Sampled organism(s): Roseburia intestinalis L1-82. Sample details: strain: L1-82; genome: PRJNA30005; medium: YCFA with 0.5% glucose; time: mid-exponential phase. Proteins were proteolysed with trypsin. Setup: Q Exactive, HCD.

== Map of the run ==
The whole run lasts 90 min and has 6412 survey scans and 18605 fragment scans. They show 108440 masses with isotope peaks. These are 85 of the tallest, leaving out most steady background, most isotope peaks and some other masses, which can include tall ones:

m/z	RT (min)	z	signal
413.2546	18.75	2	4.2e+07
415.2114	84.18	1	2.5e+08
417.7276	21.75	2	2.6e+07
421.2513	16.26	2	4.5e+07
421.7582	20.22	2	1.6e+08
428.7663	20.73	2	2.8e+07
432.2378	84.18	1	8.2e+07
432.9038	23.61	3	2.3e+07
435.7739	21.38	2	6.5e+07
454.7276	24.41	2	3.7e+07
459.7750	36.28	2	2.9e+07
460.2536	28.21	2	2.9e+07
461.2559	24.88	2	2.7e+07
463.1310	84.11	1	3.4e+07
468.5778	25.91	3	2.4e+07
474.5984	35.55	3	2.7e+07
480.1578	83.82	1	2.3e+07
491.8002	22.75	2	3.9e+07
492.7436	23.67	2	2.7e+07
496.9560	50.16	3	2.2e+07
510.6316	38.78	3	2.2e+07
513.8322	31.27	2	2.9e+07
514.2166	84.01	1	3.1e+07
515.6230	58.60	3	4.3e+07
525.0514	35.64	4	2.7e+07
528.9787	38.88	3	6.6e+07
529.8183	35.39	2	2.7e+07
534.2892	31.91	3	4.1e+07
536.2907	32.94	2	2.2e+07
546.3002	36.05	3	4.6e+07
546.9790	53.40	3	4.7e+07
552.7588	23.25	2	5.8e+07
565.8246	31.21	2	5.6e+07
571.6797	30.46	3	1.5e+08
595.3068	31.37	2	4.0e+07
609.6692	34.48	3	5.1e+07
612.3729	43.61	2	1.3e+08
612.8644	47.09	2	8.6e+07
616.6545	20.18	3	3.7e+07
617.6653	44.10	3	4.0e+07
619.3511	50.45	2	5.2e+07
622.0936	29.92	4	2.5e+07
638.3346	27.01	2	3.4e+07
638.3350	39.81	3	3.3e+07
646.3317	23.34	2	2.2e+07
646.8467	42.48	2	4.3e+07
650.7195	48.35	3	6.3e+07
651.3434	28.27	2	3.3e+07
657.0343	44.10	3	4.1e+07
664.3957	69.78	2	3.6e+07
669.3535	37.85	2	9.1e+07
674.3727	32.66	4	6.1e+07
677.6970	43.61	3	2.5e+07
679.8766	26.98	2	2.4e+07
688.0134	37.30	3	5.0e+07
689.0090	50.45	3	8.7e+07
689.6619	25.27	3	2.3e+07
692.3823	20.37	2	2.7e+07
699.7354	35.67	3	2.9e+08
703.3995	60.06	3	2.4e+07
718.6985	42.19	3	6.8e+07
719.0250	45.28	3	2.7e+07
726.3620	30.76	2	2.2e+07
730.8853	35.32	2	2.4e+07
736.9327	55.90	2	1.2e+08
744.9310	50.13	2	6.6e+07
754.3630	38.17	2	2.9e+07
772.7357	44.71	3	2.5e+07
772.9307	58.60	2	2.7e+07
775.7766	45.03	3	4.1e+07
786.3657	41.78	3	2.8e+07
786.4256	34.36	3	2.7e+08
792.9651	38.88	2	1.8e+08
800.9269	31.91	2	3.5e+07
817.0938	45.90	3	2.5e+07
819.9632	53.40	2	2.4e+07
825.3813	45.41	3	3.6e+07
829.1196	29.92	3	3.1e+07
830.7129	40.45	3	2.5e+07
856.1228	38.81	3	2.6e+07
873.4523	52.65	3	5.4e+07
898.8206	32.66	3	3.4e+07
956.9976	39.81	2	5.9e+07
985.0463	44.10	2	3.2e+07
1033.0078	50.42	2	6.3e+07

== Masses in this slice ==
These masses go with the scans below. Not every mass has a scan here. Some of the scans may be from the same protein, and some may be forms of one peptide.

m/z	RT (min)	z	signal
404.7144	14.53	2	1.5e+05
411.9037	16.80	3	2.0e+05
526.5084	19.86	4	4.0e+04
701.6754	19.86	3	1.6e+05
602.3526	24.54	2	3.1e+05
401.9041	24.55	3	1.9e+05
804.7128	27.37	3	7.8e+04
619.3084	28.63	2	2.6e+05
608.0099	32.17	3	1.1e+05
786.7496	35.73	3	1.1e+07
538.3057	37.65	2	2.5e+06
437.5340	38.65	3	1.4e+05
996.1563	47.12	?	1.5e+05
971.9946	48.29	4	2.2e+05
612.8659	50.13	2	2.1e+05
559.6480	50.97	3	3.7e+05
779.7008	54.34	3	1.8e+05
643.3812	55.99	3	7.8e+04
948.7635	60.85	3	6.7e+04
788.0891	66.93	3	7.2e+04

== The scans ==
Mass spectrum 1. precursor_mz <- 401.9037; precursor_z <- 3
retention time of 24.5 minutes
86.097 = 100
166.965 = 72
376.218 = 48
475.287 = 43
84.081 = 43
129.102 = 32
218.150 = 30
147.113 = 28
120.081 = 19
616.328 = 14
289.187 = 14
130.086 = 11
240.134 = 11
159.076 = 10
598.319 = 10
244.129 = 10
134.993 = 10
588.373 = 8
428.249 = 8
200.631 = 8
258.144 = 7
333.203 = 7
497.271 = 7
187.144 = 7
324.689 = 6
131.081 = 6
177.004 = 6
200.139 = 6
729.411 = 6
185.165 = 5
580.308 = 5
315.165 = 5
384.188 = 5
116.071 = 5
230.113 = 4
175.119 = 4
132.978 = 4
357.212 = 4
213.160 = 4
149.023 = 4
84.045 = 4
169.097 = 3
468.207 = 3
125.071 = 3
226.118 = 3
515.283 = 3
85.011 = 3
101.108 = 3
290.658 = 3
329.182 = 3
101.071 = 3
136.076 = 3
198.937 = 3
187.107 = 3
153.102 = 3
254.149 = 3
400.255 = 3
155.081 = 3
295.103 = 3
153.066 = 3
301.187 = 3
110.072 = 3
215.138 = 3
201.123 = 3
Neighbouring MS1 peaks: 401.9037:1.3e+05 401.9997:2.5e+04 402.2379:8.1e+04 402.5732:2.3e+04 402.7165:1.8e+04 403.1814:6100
Fragment annotation:
  147.11 y1+
  218.15 y2+
  289.19 y3+
  376.22 y4+
  475.29 y5+
  588.37 y6+
  244.13 b2+
  315.17 b3+
  428.25 b4+
  515.28 b5+
  258.14 b5++
  616.33 b6+
  729.41 b7+
  129.10 y1-H2O+
  130.09 y1-NH3+
  200.14 y2-H2O+
  201.12 y2-NH3+
  226.12 b2-H2O+
  497.27 b5-H2O+
  598.32 b6-H2O+
  101.11 a1+
  400.26 a4+
  131.08 internal-SA-CO
  159.08 internal-SA
  169.10 internal-VS-H2O
  185.17 internal-LV-CO
  187.11 internal-VS
  187.14 internal-TL-CO
  213.16 internal-LV
  215.14 internal-TL
  230.11 internal-SAA
  329.18 internal-VSAA
  84.08 immonium K-NH3
  86.10 immonium L/I
Possible sequences:
1. KDAISTLVSAAK (99%)

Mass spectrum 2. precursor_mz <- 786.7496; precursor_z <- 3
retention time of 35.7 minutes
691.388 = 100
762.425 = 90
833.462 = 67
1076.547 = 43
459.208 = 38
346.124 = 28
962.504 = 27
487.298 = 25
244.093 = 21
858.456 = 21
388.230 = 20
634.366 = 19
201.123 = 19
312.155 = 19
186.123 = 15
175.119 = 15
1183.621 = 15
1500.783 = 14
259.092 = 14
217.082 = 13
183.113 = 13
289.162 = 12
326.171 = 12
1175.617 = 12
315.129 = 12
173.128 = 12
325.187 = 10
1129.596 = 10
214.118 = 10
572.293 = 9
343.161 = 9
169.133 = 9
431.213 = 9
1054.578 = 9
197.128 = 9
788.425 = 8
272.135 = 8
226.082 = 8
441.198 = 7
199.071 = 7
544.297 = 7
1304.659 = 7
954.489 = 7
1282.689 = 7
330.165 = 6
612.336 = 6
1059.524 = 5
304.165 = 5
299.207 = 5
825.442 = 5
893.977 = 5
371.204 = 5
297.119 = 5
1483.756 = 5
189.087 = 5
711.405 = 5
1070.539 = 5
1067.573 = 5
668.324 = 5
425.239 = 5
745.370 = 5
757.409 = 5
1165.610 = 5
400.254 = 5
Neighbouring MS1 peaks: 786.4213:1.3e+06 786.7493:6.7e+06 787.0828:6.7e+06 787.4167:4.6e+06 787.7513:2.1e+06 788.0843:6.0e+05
Fragment annotation: none
Possible sequences: unknown

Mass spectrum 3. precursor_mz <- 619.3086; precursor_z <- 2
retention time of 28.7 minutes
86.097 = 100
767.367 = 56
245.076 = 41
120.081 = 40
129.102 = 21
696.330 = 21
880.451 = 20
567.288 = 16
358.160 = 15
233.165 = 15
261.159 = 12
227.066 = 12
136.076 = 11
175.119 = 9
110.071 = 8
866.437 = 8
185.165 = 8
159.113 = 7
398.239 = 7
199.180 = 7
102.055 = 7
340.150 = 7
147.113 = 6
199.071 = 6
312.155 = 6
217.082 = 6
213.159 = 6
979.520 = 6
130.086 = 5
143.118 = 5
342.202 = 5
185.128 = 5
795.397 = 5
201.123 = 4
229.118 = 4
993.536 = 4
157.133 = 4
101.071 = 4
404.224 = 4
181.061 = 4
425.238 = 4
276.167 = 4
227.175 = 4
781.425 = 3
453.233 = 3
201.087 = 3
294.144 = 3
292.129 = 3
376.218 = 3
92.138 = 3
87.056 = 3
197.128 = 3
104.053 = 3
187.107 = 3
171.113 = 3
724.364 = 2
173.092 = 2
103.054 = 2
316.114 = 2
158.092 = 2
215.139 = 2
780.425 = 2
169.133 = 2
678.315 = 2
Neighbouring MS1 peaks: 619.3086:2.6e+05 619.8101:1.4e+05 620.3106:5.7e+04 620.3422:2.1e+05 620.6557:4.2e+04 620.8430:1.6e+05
Fragment annotation:
  175.12 y1+
  276.17 y2+
  404.22 y3+
  567.29 y4+
  696.33 y5+
  767.37 y6+
  880.45 y7+
  993.54 y8+
  245.08 b2+
  358.16 b3+
  158.09 y1-NH3+
  678.32 y5-H2O+
  227.07 b2-H2O+
  340.15 b3-H2O+
  453.23 b4-H2O+
  102.06 a1+
  217.08 a2+
  157.13 internal-LA-CO
  173.09 internal-AE-CO
  185.13 internal-LA
  199.18 internal-LL-CO
  201.09 internal-AE
  201.12 internal-DL-CO
  227.18 internal-LL
  229.12 internal-DL
  292.13 internal-YQ
  342.20 internal-DLL
  86.10 immonium L/I
  101.07 immonium Q
  136.08 immonium Y
Possible sequences:
1. EDLLAEYQTR (99%)

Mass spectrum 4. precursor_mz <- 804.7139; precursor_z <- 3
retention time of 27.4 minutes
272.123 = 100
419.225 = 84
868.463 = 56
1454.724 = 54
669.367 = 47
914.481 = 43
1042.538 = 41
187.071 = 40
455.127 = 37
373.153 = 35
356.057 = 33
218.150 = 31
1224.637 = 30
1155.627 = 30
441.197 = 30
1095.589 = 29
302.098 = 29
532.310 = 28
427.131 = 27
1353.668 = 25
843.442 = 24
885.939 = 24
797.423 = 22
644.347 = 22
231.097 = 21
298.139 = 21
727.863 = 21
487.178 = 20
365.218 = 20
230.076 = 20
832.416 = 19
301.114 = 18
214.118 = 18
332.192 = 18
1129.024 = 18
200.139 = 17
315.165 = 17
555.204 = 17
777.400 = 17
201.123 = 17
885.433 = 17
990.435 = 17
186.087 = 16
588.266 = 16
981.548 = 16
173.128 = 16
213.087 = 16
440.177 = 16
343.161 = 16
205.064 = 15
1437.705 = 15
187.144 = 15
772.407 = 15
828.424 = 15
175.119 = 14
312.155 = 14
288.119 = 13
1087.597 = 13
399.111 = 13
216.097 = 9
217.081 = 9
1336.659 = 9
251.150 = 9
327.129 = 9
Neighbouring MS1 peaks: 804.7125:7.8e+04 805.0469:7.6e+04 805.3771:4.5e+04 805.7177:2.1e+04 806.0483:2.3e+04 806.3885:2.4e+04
Fragment annotation:
  218.15 y2+
  332.19 y3+
  419.23 y4+
  532.31 y5+
  669.37 y6+
  797.42 y7+
  868.46 y8+
  981.55 y9+
  1095.59 y10+
  1224.64 y11+
  1353.67 y12+
  1454.72 y13+
  727.86 y13++
  777.40 y14++
  885.43 y16++
  272.12 b3+
  343.16 b4+
  200.14 y2-H2O+
  201.12 y2-NH3+
  315.17 y3-NH3+
  1336.66 y12-NH3+
  1437.71 y13-NH3+
  440.18 b5-H2O+
  555.20 b6-NH3+
  186.09 internal-NA
  187.07 internal-DA
  213.09 internal-TE-H2O
  217.08 internal-DT
  230.08 internal-DN
  231.10 internal-TE
  251.15 internal-HI
  288.12 internal-ADT
  301.11 internal-ADN
  302.10 internal-DAD
  885.94 y16++ M+1
Possible sequences:
1. GVDADNADTVTEENLAQHISNAK (99%)

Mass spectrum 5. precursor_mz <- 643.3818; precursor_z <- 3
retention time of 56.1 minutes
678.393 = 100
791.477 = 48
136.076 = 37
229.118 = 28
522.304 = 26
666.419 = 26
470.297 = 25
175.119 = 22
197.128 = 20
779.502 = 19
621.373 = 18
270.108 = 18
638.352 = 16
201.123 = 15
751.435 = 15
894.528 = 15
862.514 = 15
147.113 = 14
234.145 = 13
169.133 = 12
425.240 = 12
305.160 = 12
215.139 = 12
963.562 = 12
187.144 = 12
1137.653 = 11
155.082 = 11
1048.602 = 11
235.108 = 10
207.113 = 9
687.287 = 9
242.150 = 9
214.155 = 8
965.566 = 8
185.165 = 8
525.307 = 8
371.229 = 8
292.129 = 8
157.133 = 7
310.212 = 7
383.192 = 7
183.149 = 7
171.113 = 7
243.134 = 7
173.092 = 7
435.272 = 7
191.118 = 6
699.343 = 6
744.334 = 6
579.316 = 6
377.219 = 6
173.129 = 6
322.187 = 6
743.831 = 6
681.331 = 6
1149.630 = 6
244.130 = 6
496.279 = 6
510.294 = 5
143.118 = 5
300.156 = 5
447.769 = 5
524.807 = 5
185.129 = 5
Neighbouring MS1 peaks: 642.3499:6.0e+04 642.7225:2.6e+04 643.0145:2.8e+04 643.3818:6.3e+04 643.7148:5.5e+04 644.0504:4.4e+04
Fragment annotation:
  175.12 y1+
  322.19 y2+
  435.27 y3+
  522.30 y4+
  621.37 y5+
  678.39 y6+
  791.48 y7+
  862.51 y8+
  963.56 y9+
  1149.63 y11+
  371.23 b3+
  470.30 b4+
  666.42 b6+
  779.50 b7+
  894.53 b8+
  447.77 b8++
  965.57 b9+
  1137.65 b11+
  305.16 y2-NH3+
  1048.60 b10-H2O+
  524.81 b10-H2O++
  143.12 internal-IG-CO
  155.08 internal-AT-H2O
  157.13 internal-AI-CO
  169.13 internal-VP-CO
  171.11 internal-IG
  173.09 internal-AT
  173.13 internal-SI-CO
  185.13 internal-AI
  197.13 internal-VP
  201.12 internal-SI
  215.14 internal-IE-CO
  229.12 internal-EV
  243.13 internal-IE
  244.13 internal-ATA
  300.16 internal-LDA
  310.21 internal-PVL
  425.24 internal-EVPV
  496.28 internal-PVLDA
Possible sequences:
1. KIEVPVLDATAIGVSIFR (99%)
Likely co-fragmented peptide: QISGAGGQLDFVLGAYLSK/3 at m/z 642.01, with y1+ 147.11, y2+ 234.15, b2+ 242.15, y4+ 510.29, y6+ 638.35, b8+ 699.34, y7+ 751.44

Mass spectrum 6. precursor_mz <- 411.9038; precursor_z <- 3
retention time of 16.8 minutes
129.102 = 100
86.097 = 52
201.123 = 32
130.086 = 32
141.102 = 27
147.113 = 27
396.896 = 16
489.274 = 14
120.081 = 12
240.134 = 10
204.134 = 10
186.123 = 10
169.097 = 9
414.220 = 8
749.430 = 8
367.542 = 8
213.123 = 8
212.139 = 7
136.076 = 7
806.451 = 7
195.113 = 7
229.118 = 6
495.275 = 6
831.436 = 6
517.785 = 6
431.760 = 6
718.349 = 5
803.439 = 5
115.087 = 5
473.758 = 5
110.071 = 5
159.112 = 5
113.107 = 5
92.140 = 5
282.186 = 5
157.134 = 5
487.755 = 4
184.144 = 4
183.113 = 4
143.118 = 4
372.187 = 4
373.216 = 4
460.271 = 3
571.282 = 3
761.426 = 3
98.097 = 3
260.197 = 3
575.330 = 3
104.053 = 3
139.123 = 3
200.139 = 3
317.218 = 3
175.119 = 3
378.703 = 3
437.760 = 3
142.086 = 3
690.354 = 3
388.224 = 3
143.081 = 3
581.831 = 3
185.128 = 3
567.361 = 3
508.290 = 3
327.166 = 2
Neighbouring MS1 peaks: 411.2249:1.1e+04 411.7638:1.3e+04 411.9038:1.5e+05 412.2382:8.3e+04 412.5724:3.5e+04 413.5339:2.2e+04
Fragment annotation: none
Possible sequences: none found

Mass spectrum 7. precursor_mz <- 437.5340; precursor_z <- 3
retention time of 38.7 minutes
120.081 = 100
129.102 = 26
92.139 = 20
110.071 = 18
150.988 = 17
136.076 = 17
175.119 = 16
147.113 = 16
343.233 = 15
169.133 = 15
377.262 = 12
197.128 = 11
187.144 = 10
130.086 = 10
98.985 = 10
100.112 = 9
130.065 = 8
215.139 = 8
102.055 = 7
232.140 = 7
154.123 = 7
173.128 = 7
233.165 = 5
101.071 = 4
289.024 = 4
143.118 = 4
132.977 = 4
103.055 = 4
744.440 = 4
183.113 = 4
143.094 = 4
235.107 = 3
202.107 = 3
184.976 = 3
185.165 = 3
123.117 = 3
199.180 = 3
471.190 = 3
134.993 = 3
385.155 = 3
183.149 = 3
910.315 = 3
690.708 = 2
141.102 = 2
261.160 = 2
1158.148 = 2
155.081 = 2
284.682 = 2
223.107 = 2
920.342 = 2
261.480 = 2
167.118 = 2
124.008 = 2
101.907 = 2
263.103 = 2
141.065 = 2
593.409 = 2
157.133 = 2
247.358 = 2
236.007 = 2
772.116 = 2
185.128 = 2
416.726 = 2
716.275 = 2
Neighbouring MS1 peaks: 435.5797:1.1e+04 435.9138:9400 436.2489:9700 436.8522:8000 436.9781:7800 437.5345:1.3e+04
Fragment annotation: none
Possible sequences: unassigned

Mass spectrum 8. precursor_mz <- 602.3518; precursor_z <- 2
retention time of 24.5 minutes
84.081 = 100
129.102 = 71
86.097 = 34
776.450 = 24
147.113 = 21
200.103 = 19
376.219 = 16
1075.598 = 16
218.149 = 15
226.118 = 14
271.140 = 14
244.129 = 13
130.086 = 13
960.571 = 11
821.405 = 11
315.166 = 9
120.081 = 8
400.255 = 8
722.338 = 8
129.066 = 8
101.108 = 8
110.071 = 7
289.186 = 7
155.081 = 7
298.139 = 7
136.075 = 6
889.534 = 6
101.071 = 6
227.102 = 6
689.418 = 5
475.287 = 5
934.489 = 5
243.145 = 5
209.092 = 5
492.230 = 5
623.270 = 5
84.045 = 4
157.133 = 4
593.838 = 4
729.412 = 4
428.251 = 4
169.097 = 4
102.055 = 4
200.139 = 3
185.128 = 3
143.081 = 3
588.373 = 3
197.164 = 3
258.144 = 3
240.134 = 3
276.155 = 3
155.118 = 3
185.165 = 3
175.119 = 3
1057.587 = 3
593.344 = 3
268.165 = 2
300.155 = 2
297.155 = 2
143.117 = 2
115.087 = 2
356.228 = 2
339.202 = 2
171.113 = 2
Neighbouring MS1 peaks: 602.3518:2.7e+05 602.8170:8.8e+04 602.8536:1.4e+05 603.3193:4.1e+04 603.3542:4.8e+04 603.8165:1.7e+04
Same neutral mass as scan 1, in a different charge state and at about the same time. The peaks in common include that scan's b4+, b7+, y1+, y2+, y3+, y4+, y5+ and y6+.
Fragment annotation:
  147.11 y1+
  218.15 y2+
  289.19 y3+
  376.22 y4+
  475.29 y5+
  588.37 y6+
  689.42 y7+
  776.45 y8+
  889.53 y9+
  960.57 y10+
  1075.60 y11+
  244.13 b2+
  315.17 b3+
  428.25 b4+
  729.41 b7+
  1057.59 b11+
  129.10 y1-H2O+
  130.09 y1-NH3+
  200.14 y2-H2O+
  226.12 b2-H2O+
  227.10 b2-NH3+
  297.16 b3-H2O+
  298.14 b3-NH3+
  300.16 b6-NH3++
  101.11 a1+
  400.26 a4+
  593.34 precursor-H2O++
  593.84 precursor-NH3++
  115.09 internal-AA-CO
  143.08 internal-AA
  157.13 internal-AI-CO
  185.13 internal-AI
  240.13 internal-VSA-H2O
  258.14 internal-VSA
  84.08 immonium K-NH3
  86.10 immonium L/I
Possible sequences:
1. KDAISTLVSAAK (99%)

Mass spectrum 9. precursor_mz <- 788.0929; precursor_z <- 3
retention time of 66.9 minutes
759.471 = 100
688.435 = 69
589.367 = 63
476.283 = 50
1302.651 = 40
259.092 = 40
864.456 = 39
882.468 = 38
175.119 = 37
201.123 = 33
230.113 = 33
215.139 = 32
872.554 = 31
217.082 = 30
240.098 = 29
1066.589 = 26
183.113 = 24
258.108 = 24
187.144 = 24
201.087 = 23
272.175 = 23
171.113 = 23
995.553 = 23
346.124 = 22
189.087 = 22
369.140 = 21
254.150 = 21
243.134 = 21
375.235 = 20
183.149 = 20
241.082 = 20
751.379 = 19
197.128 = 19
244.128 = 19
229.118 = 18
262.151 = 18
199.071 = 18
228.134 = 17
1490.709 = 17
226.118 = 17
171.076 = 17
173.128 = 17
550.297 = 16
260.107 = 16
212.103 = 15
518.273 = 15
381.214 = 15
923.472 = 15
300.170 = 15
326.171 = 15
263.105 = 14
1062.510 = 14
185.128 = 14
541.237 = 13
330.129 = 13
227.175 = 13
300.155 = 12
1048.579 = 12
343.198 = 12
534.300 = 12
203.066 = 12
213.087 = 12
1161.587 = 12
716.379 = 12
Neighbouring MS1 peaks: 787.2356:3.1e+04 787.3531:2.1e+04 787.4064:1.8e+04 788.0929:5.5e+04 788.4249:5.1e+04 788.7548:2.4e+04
Fragment annotation:
  175.12 y1+
  262.15 y2+
  375.24 y3+
  476.28 y4+
  589.37 y5+
  688.44 y6+
  759.47 y7+
  872.55 y8+
  203.07 b2+
  300.16 internal-EVA
  330.13 internal-AEE
Possible sequences:
1. SDFNNLKLEVAEEIAVLTISR selected as M+1 (90%)

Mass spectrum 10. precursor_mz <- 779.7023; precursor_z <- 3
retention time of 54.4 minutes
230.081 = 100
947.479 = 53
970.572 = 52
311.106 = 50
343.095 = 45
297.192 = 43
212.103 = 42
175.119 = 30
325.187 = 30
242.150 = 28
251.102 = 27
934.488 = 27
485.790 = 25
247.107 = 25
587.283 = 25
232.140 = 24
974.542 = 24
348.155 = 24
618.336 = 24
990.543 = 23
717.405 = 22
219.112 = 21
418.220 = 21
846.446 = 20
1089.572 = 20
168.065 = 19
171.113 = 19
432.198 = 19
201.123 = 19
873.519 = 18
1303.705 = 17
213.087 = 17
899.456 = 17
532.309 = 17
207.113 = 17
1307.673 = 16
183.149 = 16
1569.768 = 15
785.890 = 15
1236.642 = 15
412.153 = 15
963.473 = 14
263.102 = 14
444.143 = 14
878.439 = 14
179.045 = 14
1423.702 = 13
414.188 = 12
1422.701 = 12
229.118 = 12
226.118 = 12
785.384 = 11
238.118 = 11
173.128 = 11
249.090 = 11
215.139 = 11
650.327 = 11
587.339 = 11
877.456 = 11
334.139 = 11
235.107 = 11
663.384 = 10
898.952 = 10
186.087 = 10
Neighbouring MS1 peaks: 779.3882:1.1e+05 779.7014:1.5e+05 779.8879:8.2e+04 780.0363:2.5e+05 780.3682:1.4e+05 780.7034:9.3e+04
Fragment annotation: none
Possible sequences: unknown
Some peaks fit a peptide that may have been co-isolated: SFFRPELIVVDVPYSPLETK/3 at m/z 779.43, with b2+ 235.11, y5+ 587.34, b7+ 877.46, y8+ 934.49, b8+ 990.54, b11+ 1303.71

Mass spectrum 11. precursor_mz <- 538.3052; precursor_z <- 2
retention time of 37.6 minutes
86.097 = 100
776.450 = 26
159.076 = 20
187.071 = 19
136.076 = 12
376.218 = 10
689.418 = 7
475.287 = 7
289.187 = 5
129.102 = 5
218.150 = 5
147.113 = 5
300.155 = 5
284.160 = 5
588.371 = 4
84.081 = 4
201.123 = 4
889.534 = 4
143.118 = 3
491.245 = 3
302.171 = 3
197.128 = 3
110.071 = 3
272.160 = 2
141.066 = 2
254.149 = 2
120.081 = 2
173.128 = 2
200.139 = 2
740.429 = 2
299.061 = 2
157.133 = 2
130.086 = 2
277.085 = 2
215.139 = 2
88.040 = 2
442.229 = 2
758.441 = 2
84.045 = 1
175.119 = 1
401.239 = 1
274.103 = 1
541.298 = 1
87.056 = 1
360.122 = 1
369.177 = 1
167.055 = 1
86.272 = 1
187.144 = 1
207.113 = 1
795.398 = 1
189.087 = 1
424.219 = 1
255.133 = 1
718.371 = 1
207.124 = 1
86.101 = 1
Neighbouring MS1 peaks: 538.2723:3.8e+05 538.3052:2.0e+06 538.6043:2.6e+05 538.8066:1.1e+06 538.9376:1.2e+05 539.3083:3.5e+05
Compared with scan 8, this peptide measures about 128.09 Da lighter. Shared peaks include scan 8's y2+, y3+, y4+, y5+, y6+, y7+, y8+ and y9+. Moved by the same mass: that scan's b3+ to 187.07 (b2+ here), b4+ to 300.16 (b3+ here).
Fragment annotation:
  147.11 y1+
  218.15 y2+
  289.19 y3+
  376.22 y4+
  475.29 y5+
  588.37 y6+
  689.42 y7+
  776.45 y8+
  889.53 y9+
  187.07 b2+
  300.16 b3+
  129.10 y1-H2O+
  130.09 y1-NH3+
  200.14 y2-H2O+
  201.12 y2-NH3+
  758.44 y8-H2O+
  369.18 b4-H2O+
  88.04 a1+
  159.08 a2+
  272.16 a3+
  187.14 internal-TL-CO
  189.09 internal-ST
  197.13 internal-TL-H2O
  215.14 internal-TL
  284.16 internal-IST-H2O
  302.17 internal-IST
  401.24 internal-STLV
  84.08 immonium K-NH3
  86.10 immonium L/I
Possible sequences:
1. DAISTLVSAAK (99%)

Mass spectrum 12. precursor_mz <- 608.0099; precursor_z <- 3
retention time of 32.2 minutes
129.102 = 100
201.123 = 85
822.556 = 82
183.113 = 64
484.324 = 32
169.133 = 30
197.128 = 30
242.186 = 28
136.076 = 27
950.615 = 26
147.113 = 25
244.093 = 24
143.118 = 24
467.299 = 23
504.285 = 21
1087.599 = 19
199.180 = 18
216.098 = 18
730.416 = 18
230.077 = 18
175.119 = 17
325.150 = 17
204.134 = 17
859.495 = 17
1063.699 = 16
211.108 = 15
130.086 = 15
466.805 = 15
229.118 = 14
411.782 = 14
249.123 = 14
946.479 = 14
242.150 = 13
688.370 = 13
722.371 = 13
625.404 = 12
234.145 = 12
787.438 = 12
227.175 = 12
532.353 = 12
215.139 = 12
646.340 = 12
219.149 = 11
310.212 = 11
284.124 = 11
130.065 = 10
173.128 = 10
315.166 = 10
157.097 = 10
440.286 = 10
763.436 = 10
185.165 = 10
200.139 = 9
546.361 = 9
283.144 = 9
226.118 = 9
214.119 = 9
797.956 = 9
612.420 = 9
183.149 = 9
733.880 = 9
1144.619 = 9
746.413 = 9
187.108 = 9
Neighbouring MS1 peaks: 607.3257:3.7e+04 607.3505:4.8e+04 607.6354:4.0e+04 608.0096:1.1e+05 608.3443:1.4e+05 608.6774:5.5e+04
Fragment annotation:
  175.12 y1+
  484.32 y4+
  612.42 y5+
  822.56 y7+
  411.78 y7++
  950.62 y8+
  1063.70 y9+
  532.35 y9++
  625.40 y11++
  229.12 b2+
  467.30 y4-NH3+
  211.11 b2-H2O+
  325.15 b3-H2O+
  201.12 a2+
  315.17 a3+
  310.21 internal-PVI
Possible sequences:
1. EVNDDSVIQPLKPVIR (99%)

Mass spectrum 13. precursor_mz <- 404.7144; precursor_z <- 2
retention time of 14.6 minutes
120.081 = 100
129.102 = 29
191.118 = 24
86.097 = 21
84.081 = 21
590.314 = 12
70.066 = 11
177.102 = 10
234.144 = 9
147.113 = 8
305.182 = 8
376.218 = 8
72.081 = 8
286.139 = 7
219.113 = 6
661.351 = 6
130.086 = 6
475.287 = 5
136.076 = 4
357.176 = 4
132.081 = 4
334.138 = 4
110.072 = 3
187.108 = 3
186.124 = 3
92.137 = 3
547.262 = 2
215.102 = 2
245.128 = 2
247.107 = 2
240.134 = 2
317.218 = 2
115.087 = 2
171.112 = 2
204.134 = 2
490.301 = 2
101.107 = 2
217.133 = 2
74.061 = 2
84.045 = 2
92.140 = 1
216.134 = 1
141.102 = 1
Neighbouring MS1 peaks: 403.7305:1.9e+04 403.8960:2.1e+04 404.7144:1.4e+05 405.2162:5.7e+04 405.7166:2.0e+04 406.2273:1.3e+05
Fragment annotation:
  147.11 y1+
  234.14 y2+
  305.18 y3+
  376.22 y4+
  475.29 y5+
  590.31 y6+
  661.35 y7+
  219.11 b2+
  334.14 b3+
  129.10 y1-H2O+
  130.09 y1-NH3+
  216.13 y2-H2O+
  191.12 a2+
  171.11 internal-VA
  187.11 internal-DV-CO
  215.10 internal-DV
  286.14 internal-ADV
  357.18 internal-ADVA
  72.08 immonium V
  84.08 immonium K-NH3
  101.11 immonium K
  120.08 immonium F
Possible sequences:
1. FADVAASK (99%)

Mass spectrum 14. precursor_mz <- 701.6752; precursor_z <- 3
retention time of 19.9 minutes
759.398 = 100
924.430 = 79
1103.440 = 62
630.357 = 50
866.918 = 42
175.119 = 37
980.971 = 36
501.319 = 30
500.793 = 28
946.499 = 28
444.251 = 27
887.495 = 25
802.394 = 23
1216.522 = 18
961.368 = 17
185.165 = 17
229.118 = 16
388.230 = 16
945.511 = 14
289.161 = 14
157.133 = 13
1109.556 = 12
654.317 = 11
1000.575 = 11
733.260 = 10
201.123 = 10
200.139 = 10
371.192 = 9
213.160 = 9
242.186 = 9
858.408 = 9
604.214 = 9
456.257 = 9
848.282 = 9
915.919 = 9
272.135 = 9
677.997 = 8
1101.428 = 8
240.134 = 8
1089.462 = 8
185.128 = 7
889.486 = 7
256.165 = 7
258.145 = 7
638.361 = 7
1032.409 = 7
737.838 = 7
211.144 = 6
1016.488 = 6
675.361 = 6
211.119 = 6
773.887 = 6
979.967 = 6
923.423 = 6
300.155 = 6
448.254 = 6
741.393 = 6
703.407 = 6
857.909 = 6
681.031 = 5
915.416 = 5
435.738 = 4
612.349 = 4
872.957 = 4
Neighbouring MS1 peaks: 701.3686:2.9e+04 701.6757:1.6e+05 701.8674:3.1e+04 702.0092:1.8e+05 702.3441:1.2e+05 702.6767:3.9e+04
Fragment annotation:
  175.12 y1+
  289.16 y2+
  388.23 y3+
  501.32 y4+
  630.36 y5+
  759.40 y6+
  887.50 y7+
  444.25 y7++
  1000.58 y8+
  500.79 y8++
  773.89 y12++
  802.39 y13++
  866.92 y14++
  924.43 y15++
  980.97 y16++
  654.32 y16+++
  1016.49 y17++
  678.00 y17+++
  256.17 b3+
  371.19 b4+
  1103.44 b10+
  1216.52 b11+
  272.14 y2-NH3+
  612.35 y5-H2O+
  741.39 y6-H2O+
  435.74 y7-NH3++
  857.91 y14-H2O++
  915.92 y15-NH3++
  157.13 internal-AI-CO
  185.13 internal-AI
  185.17 internal-LV-CO
  201.12 internal-ID-CO
  213.16 internal-LV
  229.12 internal-ID
  240.13 internal-KE-H2O
  242.19 internal-IK
  258.15 internal-KE
  300.16 internal-AID
  858.41 y14-H2O++ M+1
Possible sequences:
1. AAIDEGC(+57.02)RDDIKEELVNR (99%)

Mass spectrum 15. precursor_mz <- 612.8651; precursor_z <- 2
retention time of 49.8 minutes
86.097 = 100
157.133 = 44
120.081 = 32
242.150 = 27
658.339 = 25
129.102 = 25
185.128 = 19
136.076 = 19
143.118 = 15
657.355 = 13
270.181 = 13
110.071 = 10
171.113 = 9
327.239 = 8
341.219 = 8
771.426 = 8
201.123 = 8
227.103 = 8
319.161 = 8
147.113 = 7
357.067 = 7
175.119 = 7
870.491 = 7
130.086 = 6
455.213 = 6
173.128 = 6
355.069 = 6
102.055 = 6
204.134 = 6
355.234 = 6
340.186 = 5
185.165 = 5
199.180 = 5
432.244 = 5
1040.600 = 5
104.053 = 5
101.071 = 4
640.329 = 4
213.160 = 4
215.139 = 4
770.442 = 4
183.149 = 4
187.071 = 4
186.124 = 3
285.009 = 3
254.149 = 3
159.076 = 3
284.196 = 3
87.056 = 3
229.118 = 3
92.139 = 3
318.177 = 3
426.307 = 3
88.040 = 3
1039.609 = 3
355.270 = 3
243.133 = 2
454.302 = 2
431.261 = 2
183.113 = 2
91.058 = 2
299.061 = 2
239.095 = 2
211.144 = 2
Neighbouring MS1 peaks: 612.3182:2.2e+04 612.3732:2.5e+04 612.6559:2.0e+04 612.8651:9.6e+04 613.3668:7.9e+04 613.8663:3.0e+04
Fragment annotation: none
Possible sequences: no confident match

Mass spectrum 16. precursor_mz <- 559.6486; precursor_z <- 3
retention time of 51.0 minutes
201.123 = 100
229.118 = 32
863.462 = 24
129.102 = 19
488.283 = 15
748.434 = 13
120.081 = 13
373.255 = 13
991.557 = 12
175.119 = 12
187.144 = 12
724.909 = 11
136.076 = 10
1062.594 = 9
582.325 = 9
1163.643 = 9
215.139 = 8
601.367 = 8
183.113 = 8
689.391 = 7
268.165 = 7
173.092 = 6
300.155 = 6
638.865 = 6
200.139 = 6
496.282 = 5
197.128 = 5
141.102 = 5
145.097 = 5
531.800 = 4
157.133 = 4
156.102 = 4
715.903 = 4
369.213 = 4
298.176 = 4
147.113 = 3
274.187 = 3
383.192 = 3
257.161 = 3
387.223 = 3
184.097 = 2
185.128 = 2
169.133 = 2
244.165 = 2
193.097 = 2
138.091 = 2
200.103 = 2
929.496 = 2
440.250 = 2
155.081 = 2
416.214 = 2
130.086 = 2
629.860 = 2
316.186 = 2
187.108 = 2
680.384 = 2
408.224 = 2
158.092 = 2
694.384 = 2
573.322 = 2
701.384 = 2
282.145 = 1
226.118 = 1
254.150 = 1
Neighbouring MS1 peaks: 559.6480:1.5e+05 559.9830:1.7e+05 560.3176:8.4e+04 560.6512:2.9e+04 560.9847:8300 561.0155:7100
Fragment annotation:
  175.12 y1+
  274.19 y2+
  373.26 y3+
  488.28 y4+
  601.37 y5+
  748.43 y6+
  863.46 y7+
  991.56 y8+
  496.28 y8++
  1062.59 y9+
  531.80 y9++
  1163.64 y10+
  582.33 y10++
  638.87 y11++
  689.39 y12++
  724.91 y13++
  229.12 b2+
  300.16 b3+
  929.50 b9+
  158.09 y1-NH3+
  257.16 y2-NH3+
  573.32 y10-H2O++
  629.86 y11-H2O++
  680.38 y12-H2O++
  715.90 y13-H2O++
  282.15 b3-H2O+
  383.19 b4-H2O+
  201.12 a2+
  145.10 internal-AT-CO
  155.08 internal-AT-H2O
  157.13 internal-LA-CO
  173.09 internal-AT
  185.13 internal-LA
  187.14 internal-TL-CO
  197.13 internal-TL-H2O
  200.14 internal-AK
  215.14 internal-TL
  298.18 internal-TLT-H2O
  316.19 internal-TLT
  387.22 internal-ATLT
  416.21 internal-TAKD
  120.08 immonium F
Possible sequences:
1. DLATLTAKDFIDVVR (99%)

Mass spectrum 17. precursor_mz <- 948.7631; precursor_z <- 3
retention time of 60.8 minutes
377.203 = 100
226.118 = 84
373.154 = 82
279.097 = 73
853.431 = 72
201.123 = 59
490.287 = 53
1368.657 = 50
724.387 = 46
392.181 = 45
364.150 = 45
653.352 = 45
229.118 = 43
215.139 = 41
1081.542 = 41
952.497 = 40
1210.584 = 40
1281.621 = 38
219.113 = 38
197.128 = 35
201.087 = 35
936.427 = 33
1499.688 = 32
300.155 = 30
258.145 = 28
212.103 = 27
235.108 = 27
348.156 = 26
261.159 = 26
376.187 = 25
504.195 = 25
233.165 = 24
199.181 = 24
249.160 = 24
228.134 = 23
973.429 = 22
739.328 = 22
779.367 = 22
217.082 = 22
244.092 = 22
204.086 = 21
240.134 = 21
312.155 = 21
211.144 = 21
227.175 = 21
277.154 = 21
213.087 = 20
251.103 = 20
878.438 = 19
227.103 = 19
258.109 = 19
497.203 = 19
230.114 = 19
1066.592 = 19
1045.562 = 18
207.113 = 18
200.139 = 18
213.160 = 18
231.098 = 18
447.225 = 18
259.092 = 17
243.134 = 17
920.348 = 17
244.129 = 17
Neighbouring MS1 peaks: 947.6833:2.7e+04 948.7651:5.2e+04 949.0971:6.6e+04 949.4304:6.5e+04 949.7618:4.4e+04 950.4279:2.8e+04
Fragment annotation:
  377.20 y3+
  490.29 y4+
  653.35 y5+
  724.39 y6+
  853.43 y7+
  952.50 y8+
  1081.54 y9+
  1210.58 y10+
  1281.62 y11+
  1368.66 y12+
  1499.69 y13+
  936.43 y16++
  279.10 b2+
  392.18 b3+
  739.33 b6+
  973.43 b8+
  258.15 y2-H2O+
  251.10 a2+
  300.16 internal-VEA
  348.16 internal-FAE
  364.15 internal-AEY
  373.15 internal-PQM(+15.99)
  376.19 internal-DIF
  447.23 internal-DIFA
  504.20 internal-PQM(+15.99)M
Possible sequences:
1. YDIFAEYAPQM(+15.99)MSAEEVEAYITEK (90%)
2. YDIFAEYAPQMM(+15.99)SAEEVEAYITEK (10%)

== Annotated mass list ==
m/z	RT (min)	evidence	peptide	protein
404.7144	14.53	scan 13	FADVAASK	YqeY-like protein (C7G8Q4)
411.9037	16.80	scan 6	not assigned	-
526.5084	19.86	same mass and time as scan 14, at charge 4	AAIDEGC(+57.02)RDDIKEELVNR	YqeY-like protein (C7G8Q4)
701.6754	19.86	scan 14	AAIDEGC(+57.02)RDDIKEELVNR	YqeY-like protein (C7G8Q4)
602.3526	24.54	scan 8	KDAISTLVSAAK	YqeY-like protein (C7G8Q4)
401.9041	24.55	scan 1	KDAISTLVSAAK	YqeY-like protein (C7G8Q4)
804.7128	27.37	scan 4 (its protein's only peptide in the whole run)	GVDADNADTVTEENLAQHISNAK	thiM (rests on one peptide)
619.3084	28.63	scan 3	EDLLAEYQTR	YqeY-like protein (C7G8Q4)
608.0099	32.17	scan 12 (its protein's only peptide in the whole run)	EVNDDSVIQPLKPVIR	PSP1 C-terminal domain protein (C7G974) (rests on one peptide)
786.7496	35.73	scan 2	not assigned	-
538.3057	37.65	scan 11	DAISTLVSAAK	YqeY-like protein (C7G8Q4)
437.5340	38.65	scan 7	not assigned	-
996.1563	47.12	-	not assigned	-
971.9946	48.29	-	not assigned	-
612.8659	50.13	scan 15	not assigned	-
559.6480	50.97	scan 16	DLATLTAKDFIDVVR	thiC
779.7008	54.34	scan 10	not assigned	-
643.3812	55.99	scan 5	KIEVPVLDATAIGVSIFR	Cd(2+)-exporting ATPase (A0A6L6XEG9)
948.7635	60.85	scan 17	YDIFAEYAPQM(+15.99)MSAEEVEAYITEK (site uncertain)	YqeY-like protein (C7G8Q4)
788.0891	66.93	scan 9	SDFNNLKLEVAEEIAVLTISR selected as M+1	-

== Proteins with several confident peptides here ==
- Scans 1, 3, 8, 11, 13, 14 and 17: 6 peptides of YqeY-like protein (RIL182_03362, C7G8Q4). These scans cover residues 22-33, 35-52 and 73-114 of its 145 residues.